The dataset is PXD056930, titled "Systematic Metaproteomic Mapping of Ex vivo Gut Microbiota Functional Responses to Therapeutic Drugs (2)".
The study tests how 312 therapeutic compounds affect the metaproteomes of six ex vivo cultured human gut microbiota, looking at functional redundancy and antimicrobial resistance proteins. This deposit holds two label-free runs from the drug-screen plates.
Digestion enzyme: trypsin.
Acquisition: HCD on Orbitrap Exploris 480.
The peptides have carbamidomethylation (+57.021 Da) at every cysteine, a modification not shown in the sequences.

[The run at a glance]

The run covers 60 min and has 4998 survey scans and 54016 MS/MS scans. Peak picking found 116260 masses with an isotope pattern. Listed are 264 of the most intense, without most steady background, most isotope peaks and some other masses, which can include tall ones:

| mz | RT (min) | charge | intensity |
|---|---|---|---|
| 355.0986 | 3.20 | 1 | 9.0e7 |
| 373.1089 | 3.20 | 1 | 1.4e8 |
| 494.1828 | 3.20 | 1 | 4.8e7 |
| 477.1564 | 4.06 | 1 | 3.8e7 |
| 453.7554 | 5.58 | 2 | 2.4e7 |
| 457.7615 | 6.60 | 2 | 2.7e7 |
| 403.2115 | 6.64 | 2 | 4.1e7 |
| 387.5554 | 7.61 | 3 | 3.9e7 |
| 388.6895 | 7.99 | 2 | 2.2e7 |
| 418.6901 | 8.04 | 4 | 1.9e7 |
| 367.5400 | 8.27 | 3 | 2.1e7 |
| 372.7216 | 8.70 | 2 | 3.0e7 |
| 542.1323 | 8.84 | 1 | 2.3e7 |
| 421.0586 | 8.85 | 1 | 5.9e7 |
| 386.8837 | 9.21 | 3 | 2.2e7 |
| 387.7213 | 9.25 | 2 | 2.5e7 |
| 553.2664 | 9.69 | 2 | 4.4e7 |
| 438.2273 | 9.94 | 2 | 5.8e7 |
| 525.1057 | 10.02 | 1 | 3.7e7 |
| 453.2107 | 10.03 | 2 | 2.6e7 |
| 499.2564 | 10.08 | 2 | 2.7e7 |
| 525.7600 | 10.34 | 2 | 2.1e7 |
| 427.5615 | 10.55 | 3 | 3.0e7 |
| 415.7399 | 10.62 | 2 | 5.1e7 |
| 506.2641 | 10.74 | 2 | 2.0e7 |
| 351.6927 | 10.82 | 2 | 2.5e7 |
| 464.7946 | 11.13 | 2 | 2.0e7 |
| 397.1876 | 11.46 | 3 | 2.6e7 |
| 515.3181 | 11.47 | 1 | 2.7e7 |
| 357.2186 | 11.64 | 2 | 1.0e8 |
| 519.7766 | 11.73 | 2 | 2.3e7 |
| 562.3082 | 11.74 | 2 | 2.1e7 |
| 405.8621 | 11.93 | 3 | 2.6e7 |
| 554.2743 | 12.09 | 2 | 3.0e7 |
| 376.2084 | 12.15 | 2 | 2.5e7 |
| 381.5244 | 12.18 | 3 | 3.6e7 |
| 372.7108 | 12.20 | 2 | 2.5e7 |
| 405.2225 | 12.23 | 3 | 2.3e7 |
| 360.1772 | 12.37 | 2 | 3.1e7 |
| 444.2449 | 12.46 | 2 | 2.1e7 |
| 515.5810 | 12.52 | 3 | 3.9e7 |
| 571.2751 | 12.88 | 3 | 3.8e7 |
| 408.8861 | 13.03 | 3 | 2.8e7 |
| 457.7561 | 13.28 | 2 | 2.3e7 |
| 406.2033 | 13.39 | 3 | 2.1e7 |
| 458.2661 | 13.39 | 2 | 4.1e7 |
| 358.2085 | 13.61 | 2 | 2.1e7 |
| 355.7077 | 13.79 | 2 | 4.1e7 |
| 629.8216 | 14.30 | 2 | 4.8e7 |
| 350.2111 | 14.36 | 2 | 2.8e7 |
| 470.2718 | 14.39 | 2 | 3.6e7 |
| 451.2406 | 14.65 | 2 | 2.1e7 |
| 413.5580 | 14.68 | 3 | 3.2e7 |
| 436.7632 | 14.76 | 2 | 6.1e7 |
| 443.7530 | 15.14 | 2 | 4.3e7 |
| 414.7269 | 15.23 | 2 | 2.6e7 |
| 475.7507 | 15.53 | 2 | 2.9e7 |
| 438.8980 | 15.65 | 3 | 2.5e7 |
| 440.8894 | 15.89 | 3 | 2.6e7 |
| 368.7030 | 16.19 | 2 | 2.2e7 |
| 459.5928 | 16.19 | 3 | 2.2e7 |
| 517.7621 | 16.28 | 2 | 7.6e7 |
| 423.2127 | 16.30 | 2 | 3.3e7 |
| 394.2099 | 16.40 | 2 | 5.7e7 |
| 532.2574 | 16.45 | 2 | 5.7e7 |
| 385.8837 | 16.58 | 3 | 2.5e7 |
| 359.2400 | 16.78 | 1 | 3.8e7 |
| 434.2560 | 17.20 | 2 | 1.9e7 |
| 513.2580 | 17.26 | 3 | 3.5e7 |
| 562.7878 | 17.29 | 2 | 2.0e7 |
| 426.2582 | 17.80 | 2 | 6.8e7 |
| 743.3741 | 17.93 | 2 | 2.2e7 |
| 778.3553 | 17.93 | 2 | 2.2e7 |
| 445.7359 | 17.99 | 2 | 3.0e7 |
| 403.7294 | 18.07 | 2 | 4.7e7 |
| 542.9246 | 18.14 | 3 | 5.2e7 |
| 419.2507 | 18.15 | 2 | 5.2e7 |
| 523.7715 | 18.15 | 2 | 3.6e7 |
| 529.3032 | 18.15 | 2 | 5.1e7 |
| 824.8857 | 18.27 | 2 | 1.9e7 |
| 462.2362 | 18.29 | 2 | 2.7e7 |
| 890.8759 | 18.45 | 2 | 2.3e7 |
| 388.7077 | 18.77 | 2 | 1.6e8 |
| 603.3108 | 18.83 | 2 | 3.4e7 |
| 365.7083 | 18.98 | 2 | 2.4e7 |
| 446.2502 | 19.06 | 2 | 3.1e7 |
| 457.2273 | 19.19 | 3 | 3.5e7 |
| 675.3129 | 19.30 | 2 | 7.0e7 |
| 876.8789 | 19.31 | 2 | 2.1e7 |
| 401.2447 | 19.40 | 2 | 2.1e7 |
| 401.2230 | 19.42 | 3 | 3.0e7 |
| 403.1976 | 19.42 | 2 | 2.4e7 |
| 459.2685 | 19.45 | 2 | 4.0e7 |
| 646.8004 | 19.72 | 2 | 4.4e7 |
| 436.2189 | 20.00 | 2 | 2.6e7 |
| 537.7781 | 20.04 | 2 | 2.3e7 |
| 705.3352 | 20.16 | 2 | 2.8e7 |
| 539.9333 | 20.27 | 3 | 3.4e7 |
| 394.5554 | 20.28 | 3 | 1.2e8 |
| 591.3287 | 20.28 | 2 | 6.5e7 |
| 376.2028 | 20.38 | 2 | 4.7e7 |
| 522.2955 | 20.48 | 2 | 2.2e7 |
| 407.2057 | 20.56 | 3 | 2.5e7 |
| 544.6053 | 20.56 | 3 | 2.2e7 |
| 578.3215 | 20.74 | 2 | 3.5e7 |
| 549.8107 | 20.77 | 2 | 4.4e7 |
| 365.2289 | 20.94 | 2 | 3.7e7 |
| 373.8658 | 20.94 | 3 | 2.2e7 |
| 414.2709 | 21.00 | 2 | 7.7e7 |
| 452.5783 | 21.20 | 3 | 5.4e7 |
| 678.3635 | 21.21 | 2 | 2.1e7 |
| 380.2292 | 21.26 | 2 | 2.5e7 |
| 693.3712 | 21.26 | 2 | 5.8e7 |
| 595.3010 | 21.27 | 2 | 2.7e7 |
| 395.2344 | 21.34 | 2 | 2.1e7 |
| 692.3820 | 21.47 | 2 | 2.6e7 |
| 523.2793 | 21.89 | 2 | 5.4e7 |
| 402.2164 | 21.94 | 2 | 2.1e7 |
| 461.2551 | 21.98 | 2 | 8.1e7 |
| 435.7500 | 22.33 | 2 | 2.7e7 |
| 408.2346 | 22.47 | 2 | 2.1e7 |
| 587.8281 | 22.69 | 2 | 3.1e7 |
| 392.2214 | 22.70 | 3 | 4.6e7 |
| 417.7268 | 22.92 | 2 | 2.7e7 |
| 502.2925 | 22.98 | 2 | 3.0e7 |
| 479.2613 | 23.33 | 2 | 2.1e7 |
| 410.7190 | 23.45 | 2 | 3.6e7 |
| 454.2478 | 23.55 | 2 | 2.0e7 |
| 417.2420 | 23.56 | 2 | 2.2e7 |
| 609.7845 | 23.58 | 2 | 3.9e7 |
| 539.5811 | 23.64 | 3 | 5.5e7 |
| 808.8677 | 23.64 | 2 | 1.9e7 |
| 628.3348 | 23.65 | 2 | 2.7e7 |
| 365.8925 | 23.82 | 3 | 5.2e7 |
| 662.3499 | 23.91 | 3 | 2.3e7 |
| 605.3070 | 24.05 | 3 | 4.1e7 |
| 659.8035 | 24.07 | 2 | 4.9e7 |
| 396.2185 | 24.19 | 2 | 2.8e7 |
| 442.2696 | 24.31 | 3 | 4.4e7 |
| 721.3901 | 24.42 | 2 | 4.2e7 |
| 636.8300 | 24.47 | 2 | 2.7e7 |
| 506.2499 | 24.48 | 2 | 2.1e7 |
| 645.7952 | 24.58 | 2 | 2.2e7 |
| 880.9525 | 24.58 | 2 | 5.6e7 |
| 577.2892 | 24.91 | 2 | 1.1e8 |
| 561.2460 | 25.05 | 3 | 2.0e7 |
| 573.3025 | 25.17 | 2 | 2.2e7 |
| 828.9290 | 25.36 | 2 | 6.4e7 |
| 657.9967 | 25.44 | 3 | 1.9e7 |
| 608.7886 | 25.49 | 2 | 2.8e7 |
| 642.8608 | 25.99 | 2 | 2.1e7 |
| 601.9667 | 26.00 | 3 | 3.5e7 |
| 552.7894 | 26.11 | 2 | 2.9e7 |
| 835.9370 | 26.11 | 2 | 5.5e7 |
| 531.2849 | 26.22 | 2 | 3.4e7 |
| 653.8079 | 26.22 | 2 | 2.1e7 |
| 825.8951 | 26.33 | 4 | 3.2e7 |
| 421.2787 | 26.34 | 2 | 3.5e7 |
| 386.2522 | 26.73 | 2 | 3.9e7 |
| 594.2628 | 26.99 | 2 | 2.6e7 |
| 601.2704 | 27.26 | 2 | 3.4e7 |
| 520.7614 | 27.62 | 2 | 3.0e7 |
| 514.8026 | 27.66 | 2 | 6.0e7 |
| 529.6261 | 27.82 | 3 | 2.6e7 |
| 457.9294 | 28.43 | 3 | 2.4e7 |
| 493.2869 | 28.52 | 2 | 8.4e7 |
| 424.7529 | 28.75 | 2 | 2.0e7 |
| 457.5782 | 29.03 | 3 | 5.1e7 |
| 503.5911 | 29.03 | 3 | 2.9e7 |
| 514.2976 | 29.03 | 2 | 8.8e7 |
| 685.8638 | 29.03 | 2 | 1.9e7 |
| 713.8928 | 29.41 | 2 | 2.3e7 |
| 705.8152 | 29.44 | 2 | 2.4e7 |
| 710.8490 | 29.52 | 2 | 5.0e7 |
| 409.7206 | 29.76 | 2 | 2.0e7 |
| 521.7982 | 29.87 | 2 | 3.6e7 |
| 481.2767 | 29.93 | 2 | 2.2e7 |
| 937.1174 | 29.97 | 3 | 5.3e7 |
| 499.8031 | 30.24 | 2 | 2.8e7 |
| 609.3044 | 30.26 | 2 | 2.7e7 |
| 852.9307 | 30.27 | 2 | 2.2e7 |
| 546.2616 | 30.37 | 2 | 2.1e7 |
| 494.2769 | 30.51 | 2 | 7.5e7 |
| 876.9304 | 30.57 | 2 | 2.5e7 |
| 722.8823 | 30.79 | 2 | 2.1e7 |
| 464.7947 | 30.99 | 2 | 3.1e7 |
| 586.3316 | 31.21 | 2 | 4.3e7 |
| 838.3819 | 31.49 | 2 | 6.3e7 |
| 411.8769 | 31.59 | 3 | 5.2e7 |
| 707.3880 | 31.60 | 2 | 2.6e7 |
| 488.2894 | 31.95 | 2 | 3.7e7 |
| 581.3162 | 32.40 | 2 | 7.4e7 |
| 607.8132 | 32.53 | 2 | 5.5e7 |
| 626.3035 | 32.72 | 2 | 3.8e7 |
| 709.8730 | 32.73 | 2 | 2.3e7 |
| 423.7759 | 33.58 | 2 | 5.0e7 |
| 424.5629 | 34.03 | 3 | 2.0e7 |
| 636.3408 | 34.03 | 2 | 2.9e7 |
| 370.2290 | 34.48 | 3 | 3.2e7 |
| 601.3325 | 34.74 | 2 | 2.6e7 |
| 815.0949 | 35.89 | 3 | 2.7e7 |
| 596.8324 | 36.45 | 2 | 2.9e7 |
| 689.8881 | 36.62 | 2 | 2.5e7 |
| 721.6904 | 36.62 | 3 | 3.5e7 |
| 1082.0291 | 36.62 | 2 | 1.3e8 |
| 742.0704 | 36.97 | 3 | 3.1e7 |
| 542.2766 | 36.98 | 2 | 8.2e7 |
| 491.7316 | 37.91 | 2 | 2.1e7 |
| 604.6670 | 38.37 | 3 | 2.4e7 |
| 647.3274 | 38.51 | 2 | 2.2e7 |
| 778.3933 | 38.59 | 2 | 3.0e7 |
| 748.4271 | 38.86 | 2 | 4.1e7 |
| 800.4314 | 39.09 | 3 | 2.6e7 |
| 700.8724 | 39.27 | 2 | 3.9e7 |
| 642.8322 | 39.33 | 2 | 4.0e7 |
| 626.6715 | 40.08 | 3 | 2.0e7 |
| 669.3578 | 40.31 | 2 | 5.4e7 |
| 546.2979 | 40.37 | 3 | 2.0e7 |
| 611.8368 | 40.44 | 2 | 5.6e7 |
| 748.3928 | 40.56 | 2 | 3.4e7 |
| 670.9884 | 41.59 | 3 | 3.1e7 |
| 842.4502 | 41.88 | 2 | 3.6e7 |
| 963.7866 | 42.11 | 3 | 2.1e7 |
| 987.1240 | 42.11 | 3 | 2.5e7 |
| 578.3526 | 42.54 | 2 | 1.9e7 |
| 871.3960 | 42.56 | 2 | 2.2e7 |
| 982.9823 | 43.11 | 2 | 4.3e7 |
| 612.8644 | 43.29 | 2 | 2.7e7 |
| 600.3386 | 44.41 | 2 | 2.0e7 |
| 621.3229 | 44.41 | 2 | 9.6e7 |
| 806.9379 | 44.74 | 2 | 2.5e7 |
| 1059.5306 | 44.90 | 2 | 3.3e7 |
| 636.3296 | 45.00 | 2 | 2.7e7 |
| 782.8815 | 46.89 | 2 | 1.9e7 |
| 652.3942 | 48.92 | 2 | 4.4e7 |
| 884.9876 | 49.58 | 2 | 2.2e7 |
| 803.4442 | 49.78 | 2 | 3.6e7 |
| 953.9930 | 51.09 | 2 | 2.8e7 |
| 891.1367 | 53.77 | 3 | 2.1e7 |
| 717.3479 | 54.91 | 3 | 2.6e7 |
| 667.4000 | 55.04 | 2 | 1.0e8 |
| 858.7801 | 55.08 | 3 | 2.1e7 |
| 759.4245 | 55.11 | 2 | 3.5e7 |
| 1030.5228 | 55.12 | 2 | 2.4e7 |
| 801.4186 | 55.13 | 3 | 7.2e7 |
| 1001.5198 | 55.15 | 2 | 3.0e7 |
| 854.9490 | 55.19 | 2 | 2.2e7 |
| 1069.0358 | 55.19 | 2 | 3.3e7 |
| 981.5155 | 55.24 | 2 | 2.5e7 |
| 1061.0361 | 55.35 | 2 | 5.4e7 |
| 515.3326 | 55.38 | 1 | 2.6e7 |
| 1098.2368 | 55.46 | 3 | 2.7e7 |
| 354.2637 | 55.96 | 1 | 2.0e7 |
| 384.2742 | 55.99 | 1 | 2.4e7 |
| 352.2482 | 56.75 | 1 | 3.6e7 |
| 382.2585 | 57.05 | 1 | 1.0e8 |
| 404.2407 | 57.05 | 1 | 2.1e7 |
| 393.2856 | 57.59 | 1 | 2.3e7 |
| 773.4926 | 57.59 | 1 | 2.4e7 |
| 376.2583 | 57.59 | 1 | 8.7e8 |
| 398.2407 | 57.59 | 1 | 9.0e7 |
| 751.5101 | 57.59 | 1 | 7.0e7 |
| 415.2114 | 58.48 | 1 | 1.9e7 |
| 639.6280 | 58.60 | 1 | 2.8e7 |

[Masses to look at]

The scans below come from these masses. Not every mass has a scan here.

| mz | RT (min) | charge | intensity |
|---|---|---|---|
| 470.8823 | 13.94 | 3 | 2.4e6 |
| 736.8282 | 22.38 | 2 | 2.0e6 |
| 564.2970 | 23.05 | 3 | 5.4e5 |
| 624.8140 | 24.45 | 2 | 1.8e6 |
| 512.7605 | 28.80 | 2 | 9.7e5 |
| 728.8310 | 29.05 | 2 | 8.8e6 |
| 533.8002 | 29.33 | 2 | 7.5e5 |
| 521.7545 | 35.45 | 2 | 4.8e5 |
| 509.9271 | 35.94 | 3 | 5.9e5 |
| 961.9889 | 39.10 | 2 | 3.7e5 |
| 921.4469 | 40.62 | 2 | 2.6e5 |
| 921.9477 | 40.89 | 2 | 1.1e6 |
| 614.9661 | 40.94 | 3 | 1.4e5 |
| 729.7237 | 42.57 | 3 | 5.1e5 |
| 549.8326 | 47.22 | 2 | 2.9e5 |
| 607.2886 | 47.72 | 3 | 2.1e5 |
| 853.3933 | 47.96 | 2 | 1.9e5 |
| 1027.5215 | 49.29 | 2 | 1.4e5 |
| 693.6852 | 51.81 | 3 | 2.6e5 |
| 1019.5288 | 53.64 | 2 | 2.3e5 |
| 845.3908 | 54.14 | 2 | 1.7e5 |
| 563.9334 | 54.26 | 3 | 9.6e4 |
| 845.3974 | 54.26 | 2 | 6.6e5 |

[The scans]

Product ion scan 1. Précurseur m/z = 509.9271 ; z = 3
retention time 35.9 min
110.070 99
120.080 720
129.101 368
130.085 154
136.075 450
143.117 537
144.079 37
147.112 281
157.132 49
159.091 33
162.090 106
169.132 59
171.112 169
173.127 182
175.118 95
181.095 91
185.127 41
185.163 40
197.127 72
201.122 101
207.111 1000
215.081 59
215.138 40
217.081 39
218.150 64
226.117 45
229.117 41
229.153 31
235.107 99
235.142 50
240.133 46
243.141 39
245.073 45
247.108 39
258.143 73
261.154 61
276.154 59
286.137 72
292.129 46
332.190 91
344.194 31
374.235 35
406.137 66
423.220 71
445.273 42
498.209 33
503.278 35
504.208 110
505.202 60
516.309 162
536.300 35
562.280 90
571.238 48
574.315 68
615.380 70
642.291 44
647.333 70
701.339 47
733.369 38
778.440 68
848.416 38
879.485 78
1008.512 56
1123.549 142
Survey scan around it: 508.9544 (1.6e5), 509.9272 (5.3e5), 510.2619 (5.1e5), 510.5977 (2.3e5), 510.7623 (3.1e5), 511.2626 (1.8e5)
Interpreted peaks:
147.112 → y1 +K
276.154 → y2 +E
423.220 → y3 +F
536.300 → y4 +L
778.440 → y6 +NK
879.485 → y7 +T
1123.549 → y9 +DE
562.280 → y9^2
647.333 → y11^2 +GI
235.107 → b2 +SF
292.129 → b3 +G
129.101 → y1-H2O
130.085 → y1-NH3
258.143 → y2-H2O
207.111 → a2
143.117 → internal GI-CO
171.112 → internal GI
201.122 → internal ID-CO
217.081 → internal DE-CO
229.117 → internal ID
243.141 → internal NK
245.073 → internal DE
286.137 → internal GID
120.080 → imm(F)
Shortlist:
- SFGIDETNKLFEK - firm

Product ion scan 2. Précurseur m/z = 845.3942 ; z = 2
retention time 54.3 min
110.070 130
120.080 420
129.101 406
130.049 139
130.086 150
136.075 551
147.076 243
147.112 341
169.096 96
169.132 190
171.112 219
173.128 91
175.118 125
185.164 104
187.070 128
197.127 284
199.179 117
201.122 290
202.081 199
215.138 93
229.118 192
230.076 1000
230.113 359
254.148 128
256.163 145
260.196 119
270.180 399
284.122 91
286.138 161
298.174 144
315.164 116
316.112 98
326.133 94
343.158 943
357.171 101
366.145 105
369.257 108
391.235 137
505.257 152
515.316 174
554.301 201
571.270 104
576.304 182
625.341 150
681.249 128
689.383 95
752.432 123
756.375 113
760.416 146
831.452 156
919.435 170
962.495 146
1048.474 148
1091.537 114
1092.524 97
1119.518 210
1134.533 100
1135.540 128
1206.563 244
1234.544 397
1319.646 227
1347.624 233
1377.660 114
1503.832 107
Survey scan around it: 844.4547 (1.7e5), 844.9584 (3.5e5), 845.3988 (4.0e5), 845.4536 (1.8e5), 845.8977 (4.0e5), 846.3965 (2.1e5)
Interpreted peaks:
147.112 → y1 +K
260.196 → y2 +L
391.235 → y3 +M
554.301 → y4 +Y
625.341 → y5 +A
756.375 → y6 +M
919.435 → y7 +Y
1048.474 → y8 +E
1119.518 → y9 +A
1234.544 → y10 +D
1347.624 → y11 +L
230.076 → b2 +ND
343.158 → b3 +L
571.270 → b5 +LD
129.101 → y1-H2O
130.086 → y1-NH3
326.133 → b3-NH3
202.081 → a2
315.164 → a3
187.070 → internal DA
201.122 → internal DL-CO
229.118 → internal DL
316.112 → internal DAE
366.145 → internal YMA
136.075 → imm(Y)
Shortlist:
- NDLLDAEYMAYMLK - firm

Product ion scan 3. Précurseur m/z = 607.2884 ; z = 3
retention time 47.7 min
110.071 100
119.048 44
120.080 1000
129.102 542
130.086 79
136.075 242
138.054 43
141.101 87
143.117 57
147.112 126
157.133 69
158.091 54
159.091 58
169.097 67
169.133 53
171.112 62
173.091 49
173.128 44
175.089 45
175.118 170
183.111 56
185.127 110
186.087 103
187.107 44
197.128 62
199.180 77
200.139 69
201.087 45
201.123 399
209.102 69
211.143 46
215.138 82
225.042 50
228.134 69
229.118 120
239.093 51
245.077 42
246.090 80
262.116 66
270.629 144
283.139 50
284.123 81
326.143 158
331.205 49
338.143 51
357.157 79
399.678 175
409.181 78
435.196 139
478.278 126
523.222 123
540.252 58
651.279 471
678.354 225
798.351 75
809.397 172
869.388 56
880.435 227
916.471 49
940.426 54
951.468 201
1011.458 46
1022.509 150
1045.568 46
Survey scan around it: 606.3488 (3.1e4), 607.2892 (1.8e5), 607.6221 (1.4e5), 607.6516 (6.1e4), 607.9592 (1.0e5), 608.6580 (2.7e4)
Interpreted peaks:
175.118 → y1 +R
331.205 → y3 +GV
478.278 → y4 +F
678.354 → y6 +AE
809.397 → y7 +M
880.435 → y8 +A
951.468 → y9 +A
1022.509 → y10 +A
209.102 → b2 +HA
338.143 → b3 +E
409.181 → b4 +A
523.222 → b5 +N
262.116 → b5^2
651.279 → b6 +Q
326.143 → b6^2
798.351 → b7 +F
399.678 → b7^2
869.388 → b8 +A
435.196 → b8^2
940.426 → b9 +A
1011.458 → b10 +A
158.091 → y1-NH3
173.091 → internal AE-CO
186.087 → internal AN
201.087 → internal AE
110.071 → imm(H)
120.080 → imm(F)
Shortlist:
- HAEANQFAAAMAEFGVR - firm

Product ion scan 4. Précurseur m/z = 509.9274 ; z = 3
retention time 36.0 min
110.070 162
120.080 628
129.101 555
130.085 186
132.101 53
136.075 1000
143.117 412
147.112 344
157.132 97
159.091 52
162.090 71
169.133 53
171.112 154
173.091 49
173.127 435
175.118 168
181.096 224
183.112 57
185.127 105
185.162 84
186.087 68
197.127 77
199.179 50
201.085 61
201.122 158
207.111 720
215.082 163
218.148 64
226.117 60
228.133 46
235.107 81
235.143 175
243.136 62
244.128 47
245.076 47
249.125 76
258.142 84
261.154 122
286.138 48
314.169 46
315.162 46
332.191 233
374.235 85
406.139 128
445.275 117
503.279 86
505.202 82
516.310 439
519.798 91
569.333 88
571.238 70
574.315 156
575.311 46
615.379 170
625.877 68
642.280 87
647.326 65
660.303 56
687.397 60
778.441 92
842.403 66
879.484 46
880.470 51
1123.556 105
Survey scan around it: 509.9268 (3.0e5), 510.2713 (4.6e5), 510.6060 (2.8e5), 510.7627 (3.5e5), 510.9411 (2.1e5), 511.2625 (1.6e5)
Same precursor as scan 1 and at about the same time. Recurring here: that scan's b2, y1, y6, y7, y9 and y11^2.
Interpreted peaks:
147.112 → y1 +K
778.441 → y6
879.484 → y7 +T
1123.556 → y9 +DE
647.326 → y11^2 +GI
235.107 → b2 +SF
129.101 → y1-H2O
130.085 → y1-NH3
258.142 → y2-H2O
207.111 → a2
286.138 → internal GID
120.080 → imm(F)
Shortlist:
- SFGIDETNKLFEK - good

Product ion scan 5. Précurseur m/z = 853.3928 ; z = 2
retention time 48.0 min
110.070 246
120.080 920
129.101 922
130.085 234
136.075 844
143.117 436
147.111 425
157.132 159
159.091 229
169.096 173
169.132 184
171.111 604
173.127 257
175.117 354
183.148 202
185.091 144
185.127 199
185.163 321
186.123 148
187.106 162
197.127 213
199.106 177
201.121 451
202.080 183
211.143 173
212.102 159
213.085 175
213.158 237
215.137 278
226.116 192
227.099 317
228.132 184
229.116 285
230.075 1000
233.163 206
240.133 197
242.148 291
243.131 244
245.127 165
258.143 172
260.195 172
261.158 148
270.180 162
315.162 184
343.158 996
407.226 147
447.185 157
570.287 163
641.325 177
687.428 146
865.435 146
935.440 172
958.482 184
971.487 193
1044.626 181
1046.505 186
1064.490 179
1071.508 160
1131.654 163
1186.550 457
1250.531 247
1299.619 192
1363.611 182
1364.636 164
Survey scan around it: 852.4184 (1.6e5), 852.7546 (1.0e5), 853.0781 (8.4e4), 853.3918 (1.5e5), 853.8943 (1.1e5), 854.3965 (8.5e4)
Compared with scan 2, the neutral mass is about 16.00 Da heavier. Shared peaks include scan 2's b2, b3, y1 and y2. Moved by the same mass: that scan's y3 to 407.226, y4 to 570.287, y5 to 641.325, y7 to 935.440, y10 to 1250.531.
Interpreted peaks:
147.111 → y1 +K
260.195 → y2 +L
407.226 → y3 +M[Oxidation]
570.287 → y4 +Y
641.325 → y5 +A
935.440 → y7 +YM
1250.531 → y10 +DAE
1363.611 → y11 +L
230.075 → b2 +ND
343.158 → b3 +L
129.101 → y1-H2O
130.085 → y1-NH3
1071.508 → y9-CH4SO
1299.619 → y11-CH4SO
202.080 → a2
315.162 → a3
136.075 → imm(Y)
Shortlist:
- NDLLDAEYMAYM[Oxidation]LK - firm

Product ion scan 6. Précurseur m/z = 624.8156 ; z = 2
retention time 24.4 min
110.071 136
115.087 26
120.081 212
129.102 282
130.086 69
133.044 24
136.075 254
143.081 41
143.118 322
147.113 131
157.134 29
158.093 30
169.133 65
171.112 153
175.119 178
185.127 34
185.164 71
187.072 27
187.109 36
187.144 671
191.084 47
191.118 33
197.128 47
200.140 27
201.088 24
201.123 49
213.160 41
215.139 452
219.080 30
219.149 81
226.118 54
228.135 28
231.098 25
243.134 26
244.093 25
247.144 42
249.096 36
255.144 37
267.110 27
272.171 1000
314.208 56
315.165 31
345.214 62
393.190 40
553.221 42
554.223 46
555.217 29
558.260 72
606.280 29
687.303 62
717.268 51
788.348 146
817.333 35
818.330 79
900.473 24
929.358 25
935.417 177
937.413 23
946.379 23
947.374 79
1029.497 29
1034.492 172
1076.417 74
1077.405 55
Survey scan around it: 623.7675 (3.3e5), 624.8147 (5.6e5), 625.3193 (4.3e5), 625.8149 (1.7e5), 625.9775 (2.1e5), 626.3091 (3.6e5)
Interpreted peaks:
175.119 → y1 +R
272.171 → y2 +P
558.260 → y5 +GND
687.303 → y6 +E
788.348 → y7 +T
935.417 → y8 +F
1034.492 → y9 +V
215.139 → b2 +TI
314.208 → b3 +V
158.093 → y1-NH3
255.144 → y2-NH3
197.128 → b2-H2O
187.144 → a2
185.164 → internal IV-CO
187.072 → internal EG
213.160 → internal IV
219.149 → internal VF-CO
231.098 → internal TE
247.144 → internal VF
120.081 → imm(F)
Shortlist:
- TIVFTEGNDPR - firm

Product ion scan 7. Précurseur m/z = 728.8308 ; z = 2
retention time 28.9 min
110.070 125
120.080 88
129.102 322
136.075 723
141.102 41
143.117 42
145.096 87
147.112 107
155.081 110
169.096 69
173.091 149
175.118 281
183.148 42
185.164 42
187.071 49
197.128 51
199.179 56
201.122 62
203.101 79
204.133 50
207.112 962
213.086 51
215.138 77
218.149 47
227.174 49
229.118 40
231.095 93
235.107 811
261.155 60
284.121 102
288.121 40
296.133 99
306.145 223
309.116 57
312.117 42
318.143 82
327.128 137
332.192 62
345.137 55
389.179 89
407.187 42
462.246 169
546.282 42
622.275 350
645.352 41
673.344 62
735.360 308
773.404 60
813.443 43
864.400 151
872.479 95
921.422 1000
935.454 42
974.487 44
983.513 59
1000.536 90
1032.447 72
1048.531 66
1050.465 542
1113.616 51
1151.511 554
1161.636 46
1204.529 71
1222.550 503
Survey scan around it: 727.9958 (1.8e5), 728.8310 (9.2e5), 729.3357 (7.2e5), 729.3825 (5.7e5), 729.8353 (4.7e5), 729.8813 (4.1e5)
Interpreted peaks:
175.118 → y1 +R
462.246 → y4 +GVM
622.275 → y5 +C
735.360 → y6 +I
864.400 → y7 +E
921.422 → y8 +G
1050.465 → y9 +E
1222.550 → y11 +AT
235.107 → b2 +AY
306.145 → b3 +A
407.187 → b4 +T
1032.447 → y9-H2O
1204.529 → y11-H2O
389.179 → b4-H2O
207.112 → a2
145.096 → internal AT-CO
155.081 → internal AT-H2O
173.091 → internal AT
187.071 → internal EG
203.101 → internal TE-CO
213.086 → internal TE-H2O
231.095 → internal TE
136.075 → imm(Y)
Shortlist:
- AYATEGEICGVMR - firm
Probably mixed in: ESQIQVQVDVAGGK/2 at m/z 729.38, with y1 147.112, y2 204.133, y3 261.155, y4 332.192, b3 345.137, y6 546.282, y7 645.352, y9 872.479, y10 1000.536, y11 1113.616

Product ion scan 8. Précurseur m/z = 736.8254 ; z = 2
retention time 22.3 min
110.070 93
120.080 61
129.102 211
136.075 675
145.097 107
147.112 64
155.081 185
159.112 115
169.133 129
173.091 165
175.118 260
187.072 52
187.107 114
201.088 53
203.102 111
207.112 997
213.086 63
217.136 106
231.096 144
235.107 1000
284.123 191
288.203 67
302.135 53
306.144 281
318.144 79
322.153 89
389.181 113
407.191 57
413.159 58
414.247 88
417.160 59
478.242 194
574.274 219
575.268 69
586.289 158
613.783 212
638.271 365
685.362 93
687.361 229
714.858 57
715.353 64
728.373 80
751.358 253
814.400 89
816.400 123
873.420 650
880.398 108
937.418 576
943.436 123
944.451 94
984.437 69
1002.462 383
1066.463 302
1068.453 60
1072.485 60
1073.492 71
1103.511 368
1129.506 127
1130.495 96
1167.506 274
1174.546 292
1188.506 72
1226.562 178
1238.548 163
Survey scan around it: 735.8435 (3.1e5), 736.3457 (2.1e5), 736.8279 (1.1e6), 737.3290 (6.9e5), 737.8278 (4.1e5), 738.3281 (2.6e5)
Relative to scan 7, the neutral mass is about 15.99 Da heavier. Shared peaks include that scan's b2, b3, b4 and y1. Moved by the same mass: that scan's y4 to 478.242, y5 to 638.271, y6 to 751.358, y7 to 880.398, y8 to 937.418.
Interpreted peaks:
175.118 → y1 +R
322.153 → y2 +M[Oxidation]
478.242 → y4 +GV
638.271 → y5 +C
751.358 → y6 +I
880.398 → y7 +E
937.418 → y8 +G
1066.463 → y9 +E
1167.506 → y10 +T
1238.548 → y11 +A
235.107 → b2 +AY
306.144 → b3 +A
407.191 → b4 +T
414.247 → y4-CH4SO
574.274 → y5-CH4SO
687.361 → y6-CH4SO
816.400 → y7-CH4SO
873.420 → y8-CH4SO
1002.462 → y9-CH4SO
1103.511 → y10-CH4SO
1174.546 → y11-CH4SO
389.181 → b4-H2O
207.112 → a2
145.097 → internal AT-CO
155.081 → internal AT-H2O
173.091 → internal AT
187.072 → internal EG
203.102 → internal TE-CO
213.086 → internal TE-H2O
231.096 → internal TE
284.123 → internal ATE-H2O
302.135 → internal ATE
417.160 → internal TEGE
136.075 → imm(Y)
Shortlist:
- AYATEGEICGVM[Oxidation]R - firm

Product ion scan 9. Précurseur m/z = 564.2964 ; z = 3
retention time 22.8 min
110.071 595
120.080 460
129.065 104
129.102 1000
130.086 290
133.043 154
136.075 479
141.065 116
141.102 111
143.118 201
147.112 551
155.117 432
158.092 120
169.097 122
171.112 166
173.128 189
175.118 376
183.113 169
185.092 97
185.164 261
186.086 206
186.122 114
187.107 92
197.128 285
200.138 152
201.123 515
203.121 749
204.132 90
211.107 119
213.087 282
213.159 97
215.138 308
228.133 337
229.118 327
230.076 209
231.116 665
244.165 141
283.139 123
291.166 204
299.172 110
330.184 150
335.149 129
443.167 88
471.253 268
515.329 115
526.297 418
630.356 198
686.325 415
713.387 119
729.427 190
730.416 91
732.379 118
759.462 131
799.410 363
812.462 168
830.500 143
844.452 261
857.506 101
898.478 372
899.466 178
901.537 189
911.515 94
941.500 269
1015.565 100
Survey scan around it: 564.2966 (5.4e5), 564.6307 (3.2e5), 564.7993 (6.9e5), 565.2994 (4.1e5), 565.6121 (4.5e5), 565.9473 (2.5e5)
Interpreted peaks:
147.112 → y1 +K
204.132 → y2 +G
291.166 → y3 +S
713.387 → y7
812.462 → y8 +V
911.515 → y9 +V
229.118 → b2 +VE
471.253 → b4 +LE
129.102 → y1-H2O
130.086 → y1-NH3
186.122 → y2-H2O
187.107 → y2-NH3
211.107 → b2-H2O
201.123 → a2
110.071 → imm(H)
Shortlist:
- VELEN[Deamidated]GHVVTAHISGK - good

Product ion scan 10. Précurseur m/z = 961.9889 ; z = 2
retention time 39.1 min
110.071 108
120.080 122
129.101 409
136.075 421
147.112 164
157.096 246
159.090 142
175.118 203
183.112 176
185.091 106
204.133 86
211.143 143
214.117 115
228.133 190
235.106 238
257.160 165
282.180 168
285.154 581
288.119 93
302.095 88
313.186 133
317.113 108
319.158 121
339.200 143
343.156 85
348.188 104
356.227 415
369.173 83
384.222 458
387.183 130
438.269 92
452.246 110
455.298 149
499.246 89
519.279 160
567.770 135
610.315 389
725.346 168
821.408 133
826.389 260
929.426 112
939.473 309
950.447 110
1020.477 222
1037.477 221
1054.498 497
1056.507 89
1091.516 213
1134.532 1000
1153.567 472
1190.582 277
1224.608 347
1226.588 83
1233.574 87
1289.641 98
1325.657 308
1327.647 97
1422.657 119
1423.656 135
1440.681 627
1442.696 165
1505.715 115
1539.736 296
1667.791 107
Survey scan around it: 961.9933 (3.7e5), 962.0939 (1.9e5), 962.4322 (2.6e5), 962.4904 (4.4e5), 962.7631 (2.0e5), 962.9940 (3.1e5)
Interpreted peaks:
147.112 → y1 +K
204.133 → y2 +G
1190.582 → y11
1539.736 → y14 +YVS
157.096 → b2 +VG
214.117 → b3 +G
384.222 → b5 +LG
1134.532 → b12
129.101 → a2
356.227 → a5
228.133 → internal GGL
285.154 → internal GGLG
136.075 → imm(Y)
Shortlist:
- VGGLGYVSTGQDGCIVRGK - speculative
- VGGLGVYSTGQDGCIVRGK - speculative
The peaks leave doubt about the order of one residue pair.

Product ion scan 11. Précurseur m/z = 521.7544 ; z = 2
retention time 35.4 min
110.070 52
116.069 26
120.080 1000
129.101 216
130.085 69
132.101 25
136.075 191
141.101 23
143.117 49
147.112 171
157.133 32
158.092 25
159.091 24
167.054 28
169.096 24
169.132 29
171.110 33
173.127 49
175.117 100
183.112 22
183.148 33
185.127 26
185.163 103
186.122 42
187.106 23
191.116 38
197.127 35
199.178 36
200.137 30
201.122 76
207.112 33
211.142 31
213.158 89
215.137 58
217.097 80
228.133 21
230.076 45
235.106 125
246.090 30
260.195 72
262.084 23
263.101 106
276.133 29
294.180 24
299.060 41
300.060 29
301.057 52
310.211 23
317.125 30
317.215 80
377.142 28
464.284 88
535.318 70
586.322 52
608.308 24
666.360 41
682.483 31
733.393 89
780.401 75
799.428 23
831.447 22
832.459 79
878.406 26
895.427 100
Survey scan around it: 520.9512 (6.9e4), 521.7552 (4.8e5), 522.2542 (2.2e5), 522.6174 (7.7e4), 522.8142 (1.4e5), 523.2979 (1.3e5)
Interpreted peaks:
147.112 → y1 +K
260.195 → y2 +L
317.215 → y3 +G
464.284 → y4 +F
535.318 → y5 +A
666.360 → y6 +M
780.401 → y7 +N
895.427 → y8 +D
263.101 → b2 +FD
377.142 → b3 +N
129.101 → y1-H2O
130.085 → y1-NH3
878.406 → y8-NH3
235.106 → a2
143.117 → internal GL-CO
171.110 → internal GL
230.076 → internal DN
246.090 → internal NM
276.133 → internal AFG
317.125 → internal NMA
120.080 → imm(F)
Shortlist:
- FDNMAFGLK - firm

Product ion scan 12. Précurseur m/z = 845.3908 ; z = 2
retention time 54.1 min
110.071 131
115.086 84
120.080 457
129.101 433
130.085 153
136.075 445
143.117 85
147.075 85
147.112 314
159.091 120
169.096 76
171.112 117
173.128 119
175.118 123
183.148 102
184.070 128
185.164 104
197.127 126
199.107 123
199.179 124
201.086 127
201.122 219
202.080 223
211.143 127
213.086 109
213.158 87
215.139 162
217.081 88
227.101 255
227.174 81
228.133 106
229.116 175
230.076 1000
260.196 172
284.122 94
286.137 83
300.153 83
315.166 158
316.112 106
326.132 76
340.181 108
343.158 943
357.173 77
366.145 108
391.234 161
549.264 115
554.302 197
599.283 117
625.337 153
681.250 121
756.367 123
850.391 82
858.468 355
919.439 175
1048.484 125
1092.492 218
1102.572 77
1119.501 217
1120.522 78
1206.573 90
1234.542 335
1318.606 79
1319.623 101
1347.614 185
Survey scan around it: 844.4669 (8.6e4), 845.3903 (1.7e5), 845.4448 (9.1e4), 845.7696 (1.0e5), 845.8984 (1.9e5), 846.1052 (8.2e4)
The same precursor as scan 2 and at about the same time. Recurring here: that scan's y4, y5, y6, y7, y8, y9, y10 and y11.
Interpreted peaks:
147.112 → y1 +K
260.196 → y2 +L
391.234 → y3 +M
554.302 → y4 +Y
625.337 → y5 +A
756.367 → y6 +M
919.439 → y7 +Y
1048.484 → y8 +E
1119.501 → y9 +A
1234.542 → y10 +D
1347.614 → y11 +L
230.076 → b2 +ND
343.158 → b3 +L
129.101 → y1-H2O
130.085 → y1-NH3
326.132 → b3-NH3
202.080 → a2
315.166 → a3
199.179 → internal LL-CO
201.086 → internal AE
201.122 → internal DL-CO
227.174 → internal LL
229.116 → internal DL
300.153 → internal LDA
316.112 → internal DAE
366.145 → internal YMA
136.075 → imm(Y)
Shortlist:
- NDLLDAEYMAYMLK - firm

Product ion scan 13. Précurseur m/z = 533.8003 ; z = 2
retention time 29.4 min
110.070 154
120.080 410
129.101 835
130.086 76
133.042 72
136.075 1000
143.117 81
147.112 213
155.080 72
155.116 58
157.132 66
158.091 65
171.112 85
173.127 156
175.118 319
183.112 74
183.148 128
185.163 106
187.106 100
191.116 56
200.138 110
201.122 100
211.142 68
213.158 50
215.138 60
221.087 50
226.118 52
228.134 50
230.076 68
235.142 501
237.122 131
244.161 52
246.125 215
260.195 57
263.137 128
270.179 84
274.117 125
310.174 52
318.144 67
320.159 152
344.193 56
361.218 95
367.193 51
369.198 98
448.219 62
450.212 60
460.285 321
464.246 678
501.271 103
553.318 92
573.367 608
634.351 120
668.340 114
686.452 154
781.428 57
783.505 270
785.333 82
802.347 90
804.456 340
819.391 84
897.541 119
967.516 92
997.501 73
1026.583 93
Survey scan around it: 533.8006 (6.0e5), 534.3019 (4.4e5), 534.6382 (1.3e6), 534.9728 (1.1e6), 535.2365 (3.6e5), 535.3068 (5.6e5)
Interpreted peaks:
147.112 → y1 +K
310.174 → y2 +Y
367.193 → y3 +G
464.246 → y4 +P
634.351 → y6 +VA
804.456 → y8 +GL
967.516 → y9 +Y
263.137 → b2 +VY
320.159 → b3 +G
129.101 → y1-H2O
130.086 → y1-NH3
235.142 → a2
226.118 → internal APG
270.179 → internal GLV
318.144 → internal PGY
136.075 → imm(Y)
Shortlist:
- VYGLVAPGYK - firm

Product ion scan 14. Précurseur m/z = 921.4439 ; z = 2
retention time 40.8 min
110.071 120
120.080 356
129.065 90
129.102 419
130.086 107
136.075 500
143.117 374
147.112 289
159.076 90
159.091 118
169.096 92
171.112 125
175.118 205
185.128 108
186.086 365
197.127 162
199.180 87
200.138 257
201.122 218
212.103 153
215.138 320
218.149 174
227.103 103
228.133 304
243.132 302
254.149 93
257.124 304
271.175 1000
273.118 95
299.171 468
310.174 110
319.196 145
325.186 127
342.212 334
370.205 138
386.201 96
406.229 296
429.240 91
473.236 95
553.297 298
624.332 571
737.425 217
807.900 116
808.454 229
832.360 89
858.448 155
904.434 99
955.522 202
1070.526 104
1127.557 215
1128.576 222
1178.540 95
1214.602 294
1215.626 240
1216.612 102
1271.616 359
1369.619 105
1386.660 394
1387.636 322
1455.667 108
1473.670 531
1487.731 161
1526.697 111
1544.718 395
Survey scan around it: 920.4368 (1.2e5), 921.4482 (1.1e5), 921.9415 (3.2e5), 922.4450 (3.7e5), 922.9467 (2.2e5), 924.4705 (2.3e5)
Interpreted peaks:
147.112 → y1 +K
218.149 → y2 +A
319.196 → y3 +T
406.229 → y4 +S
553.297 → y5 +F
624.332 → y6 +A
737.425 → y7 +I
808.454 → y8 +A
955.522 → y9 +F
1127.557 → y11 +GD
1214.602 → y12 +S
1271.616 → y13 +G
129.065 → b2 +AG
186.086 → b3 +G
299.171 → b4 +I
370.205 → b5 +A
129.102 → y1-H2O
130.086 → y1-NH3
200.138 → y2-H2O
201.122 → y2-NH3
1455.667 → y15-NH3
1526.697 → y16-NH3
271.175 → a4
342.212 → a5
228.133 → internal GGI
273.118 → internal ASN
386.201 → internal IASN
120.080 → imm(F)
Shortlist:
- AGGIASNGSGDFAIAFSTAK - good

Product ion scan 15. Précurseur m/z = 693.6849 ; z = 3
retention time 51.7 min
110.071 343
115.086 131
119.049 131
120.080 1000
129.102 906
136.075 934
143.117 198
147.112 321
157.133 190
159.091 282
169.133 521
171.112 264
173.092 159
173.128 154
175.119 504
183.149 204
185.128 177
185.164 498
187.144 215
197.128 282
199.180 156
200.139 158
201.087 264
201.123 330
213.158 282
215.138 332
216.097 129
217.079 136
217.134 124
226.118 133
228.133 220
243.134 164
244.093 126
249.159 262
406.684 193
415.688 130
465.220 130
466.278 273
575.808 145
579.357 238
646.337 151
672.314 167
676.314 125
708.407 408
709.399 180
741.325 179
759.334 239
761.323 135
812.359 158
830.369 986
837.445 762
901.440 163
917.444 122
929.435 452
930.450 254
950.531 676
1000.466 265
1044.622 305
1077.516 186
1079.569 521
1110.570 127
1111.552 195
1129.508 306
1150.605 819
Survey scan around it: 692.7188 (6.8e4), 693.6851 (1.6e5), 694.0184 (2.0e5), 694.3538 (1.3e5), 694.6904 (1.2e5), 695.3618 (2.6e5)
Interpreted peaks:
147.112 → y1 +K
1079.569 → y10
1150.605 → y11 +A
575.808 → y11^2
830.369 → b8
415.688 → b8^2
929.435 → b9 +V
465.220 → b9^2
1000.466 → b10 +A
129.102 → y1-H2O
812.359 → b8-H2O
406.684 → b8-H2O^2
901.440 → a9
120.080 → imm(F)
Shortlist:
- GKNEASENVADFTSLNAAIK - tentative

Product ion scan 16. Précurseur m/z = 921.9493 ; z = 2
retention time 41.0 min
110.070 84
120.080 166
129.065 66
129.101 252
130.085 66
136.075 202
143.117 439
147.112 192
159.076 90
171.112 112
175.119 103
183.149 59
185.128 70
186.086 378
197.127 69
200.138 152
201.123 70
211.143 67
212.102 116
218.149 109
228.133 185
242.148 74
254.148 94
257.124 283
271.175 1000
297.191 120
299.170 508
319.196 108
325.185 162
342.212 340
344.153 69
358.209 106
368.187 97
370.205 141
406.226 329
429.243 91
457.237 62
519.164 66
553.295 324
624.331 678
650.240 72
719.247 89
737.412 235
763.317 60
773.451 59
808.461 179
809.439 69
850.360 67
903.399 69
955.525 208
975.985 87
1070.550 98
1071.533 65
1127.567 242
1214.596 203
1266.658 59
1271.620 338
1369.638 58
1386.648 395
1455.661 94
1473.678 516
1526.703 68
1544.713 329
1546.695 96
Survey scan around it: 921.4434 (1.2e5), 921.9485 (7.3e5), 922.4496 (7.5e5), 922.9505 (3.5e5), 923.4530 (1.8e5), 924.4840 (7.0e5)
Compared with scan 14, the neutral mass is about 1.01 Da heavier. Recurring here: that scan's y4, y5, y6, y7, y9, y11, y12 and y13.
Interpreted peaks:
147.112 → y1 +K
218.149 → y2 +A
319.196 → y3 +T
406.226 → y4 +S
553.295 → y5 +F
624.331 → y6 +A
737.412 → y7 +I
955.525 → y9 +FA
1070.550 → y10 +D
1127.567 → y11 +G
1214.596 → y12 +S
1271.620 → y13 +G
1386.648 → y14 +N[Deamidated]
1473.678 → y15 +S
1544.713 → y16 +A
129.065 → b2 +AG
186.086 → b3 +G
299.170 → b4 +I
370.205 → b5 +A
457.237 → b6 +S
129.101 → y1-H2O
130.085 → y1-NH3
200.138 → y2-H2O
201.123 → y2-NH3
1455.661 → y15-H2O
1526.703 → y16-H2O
271.175 → a4
342.212 → a5
429.243 → a6
143.117 → internal GI-CO
159.076 → internal AS
171.112 → internal GI
185.128 → internal IA
228.133 → internal GGI
242.148 → internal GIA
120.080 → imm(F)
Shortlist:
- AGGIASN[Deamidated]GSGDFAIAFSTAK - firm

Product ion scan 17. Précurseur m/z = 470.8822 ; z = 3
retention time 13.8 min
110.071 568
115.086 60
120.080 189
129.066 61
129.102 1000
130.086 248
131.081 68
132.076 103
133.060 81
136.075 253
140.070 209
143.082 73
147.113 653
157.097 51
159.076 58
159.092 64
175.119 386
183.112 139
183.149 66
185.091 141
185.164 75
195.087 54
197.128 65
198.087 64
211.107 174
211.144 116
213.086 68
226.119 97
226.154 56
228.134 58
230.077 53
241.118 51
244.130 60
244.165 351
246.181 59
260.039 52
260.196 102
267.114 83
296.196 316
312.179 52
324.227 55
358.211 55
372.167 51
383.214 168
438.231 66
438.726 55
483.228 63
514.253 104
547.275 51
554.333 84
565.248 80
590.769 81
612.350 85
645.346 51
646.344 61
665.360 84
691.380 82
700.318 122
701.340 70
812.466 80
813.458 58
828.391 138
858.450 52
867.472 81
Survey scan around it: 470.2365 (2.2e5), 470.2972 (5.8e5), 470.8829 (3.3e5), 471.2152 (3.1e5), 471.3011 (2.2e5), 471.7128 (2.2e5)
Interpreted peaks:
175.119 → y1 +R
312.179 → y2 +H
383.214 → y3 +A
514.253 → y4 +M
828.391 → y6 +QW
483.228 → y7^2 +H
590.769 → y10^2 +GTG
213.086 → b2-H2O
110.071 → imm(H)
159.092 → imm(W)
Shortlist:
- ETGTGHQWMAHR - firm

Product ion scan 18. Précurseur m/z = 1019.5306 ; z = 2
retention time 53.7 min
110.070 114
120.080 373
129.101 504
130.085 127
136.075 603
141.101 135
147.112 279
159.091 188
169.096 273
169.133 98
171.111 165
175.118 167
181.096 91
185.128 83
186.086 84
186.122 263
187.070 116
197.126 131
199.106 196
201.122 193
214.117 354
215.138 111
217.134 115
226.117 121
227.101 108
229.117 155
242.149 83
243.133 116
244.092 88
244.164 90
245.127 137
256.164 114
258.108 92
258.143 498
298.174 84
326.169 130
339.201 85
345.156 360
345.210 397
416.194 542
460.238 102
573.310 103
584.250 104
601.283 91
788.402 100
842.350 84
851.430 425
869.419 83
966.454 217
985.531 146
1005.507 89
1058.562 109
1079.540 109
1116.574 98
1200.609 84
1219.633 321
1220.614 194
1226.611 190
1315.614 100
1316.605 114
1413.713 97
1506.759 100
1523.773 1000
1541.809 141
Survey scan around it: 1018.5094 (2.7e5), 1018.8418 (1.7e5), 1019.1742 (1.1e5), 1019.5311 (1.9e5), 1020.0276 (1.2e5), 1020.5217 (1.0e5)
Interpreted peaks:
175.118 → y1 +R
851.430 → y8
966.454 → y9 +N[Deamidated]
1079.540 → y10 +L
1226.611 → y11 +F
1523.773 → y14 +PTV
214.117 → b2 +NV
345.156 → b3 +M
416.194 → b4 +A
1506.759 → y14-NH3
186.122 → a2
258.143 → internal LSG
298.174 → internal VPT
120.080 → imm(F)
Shortlist:
- NVMAVPTVFLN[Deamidated]GQSFLSGR - firm

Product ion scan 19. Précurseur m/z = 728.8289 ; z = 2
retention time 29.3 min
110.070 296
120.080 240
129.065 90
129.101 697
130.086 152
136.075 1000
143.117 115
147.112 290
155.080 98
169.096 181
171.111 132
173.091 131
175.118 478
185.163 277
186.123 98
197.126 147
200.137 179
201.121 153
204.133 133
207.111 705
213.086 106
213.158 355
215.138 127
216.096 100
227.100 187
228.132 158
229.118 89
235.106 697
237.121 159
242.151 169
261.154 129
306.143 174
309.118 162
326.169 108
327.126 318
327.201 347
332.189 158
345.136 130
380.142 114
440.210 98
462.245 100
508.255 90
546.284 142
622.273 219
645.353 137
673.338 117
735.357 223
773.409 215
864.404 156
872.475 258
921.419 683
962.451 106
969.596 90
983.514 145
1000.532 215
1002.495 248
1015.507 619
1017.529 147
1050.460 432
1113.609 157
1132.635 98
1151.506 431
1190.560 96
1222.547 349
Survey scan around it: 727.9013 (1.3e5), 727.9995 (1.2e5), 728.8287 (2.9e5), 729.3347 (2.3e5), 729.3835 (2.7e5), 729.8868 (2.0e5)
The same precursor as scan 7 and at about the same time. Recurring here: that scan's y1, y4, y5, y6, y7, y8, y9 and y11.
Interpreted peaks:
175.118 → y1 +R
462.245 → y4 +GVM
622.273 → y5 +C
735.357 → y6 +I
864.404 → y7 +E
921.419 → y8 +G
1050.460 → y9 +E
1222.547 → y11 +AT
235.106 → b2 +AY
306.143 → b3 +A
1151.506 → b11
207.111 → a2
136.075 → imm(Y)
Shortlist:
- AYATEGEICGVMR - firm
Probably mixed in: ESQIQVQVDVAGGK/2 at m/z 729.38, with y1 147.112, y2 204.133, y3 261.154, y4 332.189, b3 345.136, y6 546.284, y7 645.353, y8 773.409, y9 872.475, y10 1000.532

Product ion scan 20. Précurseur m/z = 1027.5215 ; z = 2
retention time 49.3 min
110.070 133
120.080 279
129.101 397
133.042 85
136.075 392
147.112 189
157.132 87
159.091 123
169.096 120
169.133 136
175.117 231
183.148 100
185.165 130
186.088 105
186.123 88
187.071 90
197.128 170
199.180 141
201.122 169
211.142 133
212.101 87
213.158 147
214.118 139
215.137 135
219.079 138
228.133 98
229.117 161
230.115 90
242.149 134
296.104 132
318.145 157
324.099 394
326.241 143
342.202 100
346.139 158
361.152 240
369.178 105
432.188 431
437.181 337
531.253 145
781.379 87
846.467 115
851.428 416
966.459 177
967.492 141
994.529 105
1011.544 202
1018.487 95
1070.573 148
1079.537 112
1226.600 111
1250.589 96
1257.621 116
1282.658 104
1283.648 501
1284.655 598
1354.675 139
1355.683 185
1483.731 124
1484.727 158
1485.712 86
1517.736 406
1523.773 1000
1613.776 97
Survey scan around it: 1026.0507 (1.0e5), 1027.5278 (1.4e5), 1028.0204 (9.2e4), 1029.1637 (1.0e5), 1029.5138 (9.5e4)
Compared with scan 18, the neutral mass is about 15.98 Da heavier. Shared peaks include that scan's b2, y1, y8, y9, y10, y11 and y14.
Interpreted peaks:
175.117 → y1 +R
851.428 → y8
966.459 → y9 +N[Deamidated]
1079.537 → y10 +L
1226.600 → y11 +F
1523.773 → y14 +PTV
214.118 → b2 +NV
361.152 → b3 +M[Oxidation]
432.188 → b4 +A
531.253 → b5 +V
1070.573 → b10-H2O
186.123 → a2
318.145 → internal VM[Oxidation]A
120.080 → imm(F)
Shortlist:
- NVM[Oxidation]AVPTVFLN[Deamidated]GQSFLSGR - firm

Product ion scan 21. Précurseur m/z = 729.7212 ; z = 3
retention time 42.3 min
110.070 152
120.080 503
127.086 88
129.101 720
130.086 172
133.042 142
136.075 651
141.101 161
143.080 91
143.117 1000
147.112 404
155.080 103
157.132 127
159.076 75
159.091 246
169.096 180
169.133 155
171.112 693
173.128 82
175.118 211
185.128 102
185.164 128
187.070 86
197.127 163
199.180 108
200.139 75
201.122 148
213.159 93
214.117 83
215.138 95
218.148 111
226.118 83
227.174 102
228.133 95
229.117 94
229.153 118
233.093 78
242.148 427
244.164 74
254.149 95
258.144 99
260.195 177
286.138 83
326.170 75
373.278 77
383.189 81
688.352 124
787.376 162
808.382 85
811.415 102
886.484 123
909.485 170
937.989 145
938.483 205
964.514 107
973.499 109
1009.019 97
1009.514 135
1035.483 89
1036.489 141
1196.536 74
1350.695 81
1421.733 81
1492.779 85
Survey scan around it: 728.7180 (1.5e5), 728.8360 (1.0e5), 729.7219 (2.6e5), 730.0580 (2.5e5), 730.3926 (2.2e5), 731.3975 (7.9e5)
Interpreted peaks:
147.112 → y1 +K
260.195 → y2 +L
373.278 → y3 +I
1350.695 → y11
1421.733 → y12 +A
1492.779 → y13 +A
811.415 → y14^2 +E
909.485 → y16^2 +PV
937.989 → y17^2 +G
973.499 → y18^2 +A
1009.019 → y19^2 +A
171.112 → b2 +AV
242.148 → b3 +A
129.101 → y1-H2O
130.086 → y1-NH3
964.514 → y18-H2O^2
143.117 → a2
127.086 → internal GP-CO
143.080 → internal AA
155.080 → internal GP
169.133 → internal PV-CO
185.164 → internal VI-CO
197.127 → internal PV
199.180 → internal IL-CO
201.122 → internal VE-CO
213.159 → internal VI
226.118 → internal AGP
227.174 → internal IL
229.117 → internal VE
254.149 → internal GPV
258.144 → internal EK
326.170 → internal PVE
383.189 → internal GPVE
120.080 → imm(F)
938.483 → y17^2 13C
1009.514 → y19^2 13C
Shortlist:
- AVAAGPVEAAEEKTEFDVILK - firm

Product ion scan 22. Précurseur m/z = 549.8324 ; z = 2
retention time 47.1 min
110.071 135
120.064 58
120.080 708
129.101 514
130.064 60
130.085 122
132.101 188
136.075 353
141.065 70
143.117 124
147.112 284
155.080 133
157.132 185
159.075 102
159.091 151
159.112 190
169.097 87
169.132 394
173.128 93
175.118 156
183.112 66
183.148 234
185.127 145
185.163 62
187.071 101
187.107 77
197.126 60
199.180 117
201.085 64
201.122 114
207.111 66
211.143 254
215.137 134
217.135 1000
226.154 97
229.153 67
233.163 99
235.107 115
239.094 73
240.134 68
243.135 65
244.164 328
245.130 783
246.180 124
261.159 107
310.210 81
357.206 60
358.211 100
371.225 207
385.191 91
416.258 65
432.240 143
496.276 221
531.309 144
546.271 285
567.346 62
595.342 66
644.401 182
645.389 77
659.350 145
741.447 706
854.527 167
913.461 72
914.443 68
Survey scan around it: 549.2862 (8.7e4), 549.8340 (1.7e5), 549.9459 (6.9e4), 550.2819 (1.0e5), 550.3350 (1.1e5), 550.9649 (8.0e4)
Interpreted peaks:
147.112 → y1 +K
246.180 → y2 +V
432.240 → y4 +GE
531.309 → y5 +V
644.401 → y6 +L
741.447 → y7 +P
371.225 → y7^2
854.527 → y8 +I
245.130 → b2 +IM
358.211 → b3 +I
129.101 → y1-H2O
130.085 → y1-NH3
229.153 → y2-NH3
357.206 → y3-H2O
217.135 → a2
310.210 → internal PLV
595.342 → internal PLVGEV
Shortlist:
- IMIPLVGEVK - firm

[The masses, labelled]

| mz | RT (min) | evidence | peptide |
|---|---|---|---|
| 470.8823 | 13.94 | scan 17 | ETGTGHQWMAHR |
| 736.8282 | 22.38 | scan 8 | AYATEGEICGVM[Oxidation]R |
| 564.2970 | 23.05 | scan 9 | VELEN[Deamidated]GHVVTAHISGK |
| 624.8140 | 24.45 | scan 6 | TIVFTEGNDPR |
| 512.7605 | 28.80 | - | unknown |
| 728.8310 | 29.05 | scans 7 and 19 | AYATEGEICGVMR |
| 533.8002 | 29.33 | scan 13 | VYGLVAPGYK |
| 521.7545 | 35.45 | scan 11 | FDNMAFGLK |
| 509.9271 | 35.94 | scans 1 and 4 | SFGIDETNKLFEK |
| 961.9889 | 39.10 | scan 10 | VGGLGYVSTGQDGCIVRGK (only a guess) |
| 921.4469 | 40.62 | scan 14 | AGGIASNGSGDFAIAFSTAK |
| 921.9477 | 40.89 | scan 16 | AGGIASN[Deamidated]GSGDFAIAFSTAK |
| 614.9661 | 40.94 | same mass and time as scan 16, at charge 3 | AGGIASN[Deamidated]GSGDFAIAFSTAK |
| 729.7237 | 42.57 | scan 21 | AVAAGPVEAAEEKTEFDVILK |
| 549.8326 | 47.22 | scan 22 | IMIPLVGEVK |
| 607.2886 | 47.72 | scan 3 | HAEANQFAAAMAEFGVR |
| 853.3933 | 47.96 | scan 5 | NDLLDAEYMAYM[Oxidation]LK |
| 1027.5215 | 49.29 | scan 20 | NVM[Oxidation]AVPTVFLN[Deamidated]GQSFLSGR |
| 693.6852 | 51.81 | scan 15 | GKNEASENVADFTSLNAAIK (uncertain) |
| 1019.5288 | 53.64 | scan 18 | NVMAVPTVFLN[Deamidated]GQSFLSGR |
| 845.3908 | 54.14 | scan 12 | NDLLDAEYMAYMLK |
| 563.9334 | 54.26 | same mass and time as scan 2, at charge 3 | NDLLDAEYMAYMLK |
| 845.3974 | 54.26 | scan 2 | NDLLDAEYMAYMLK |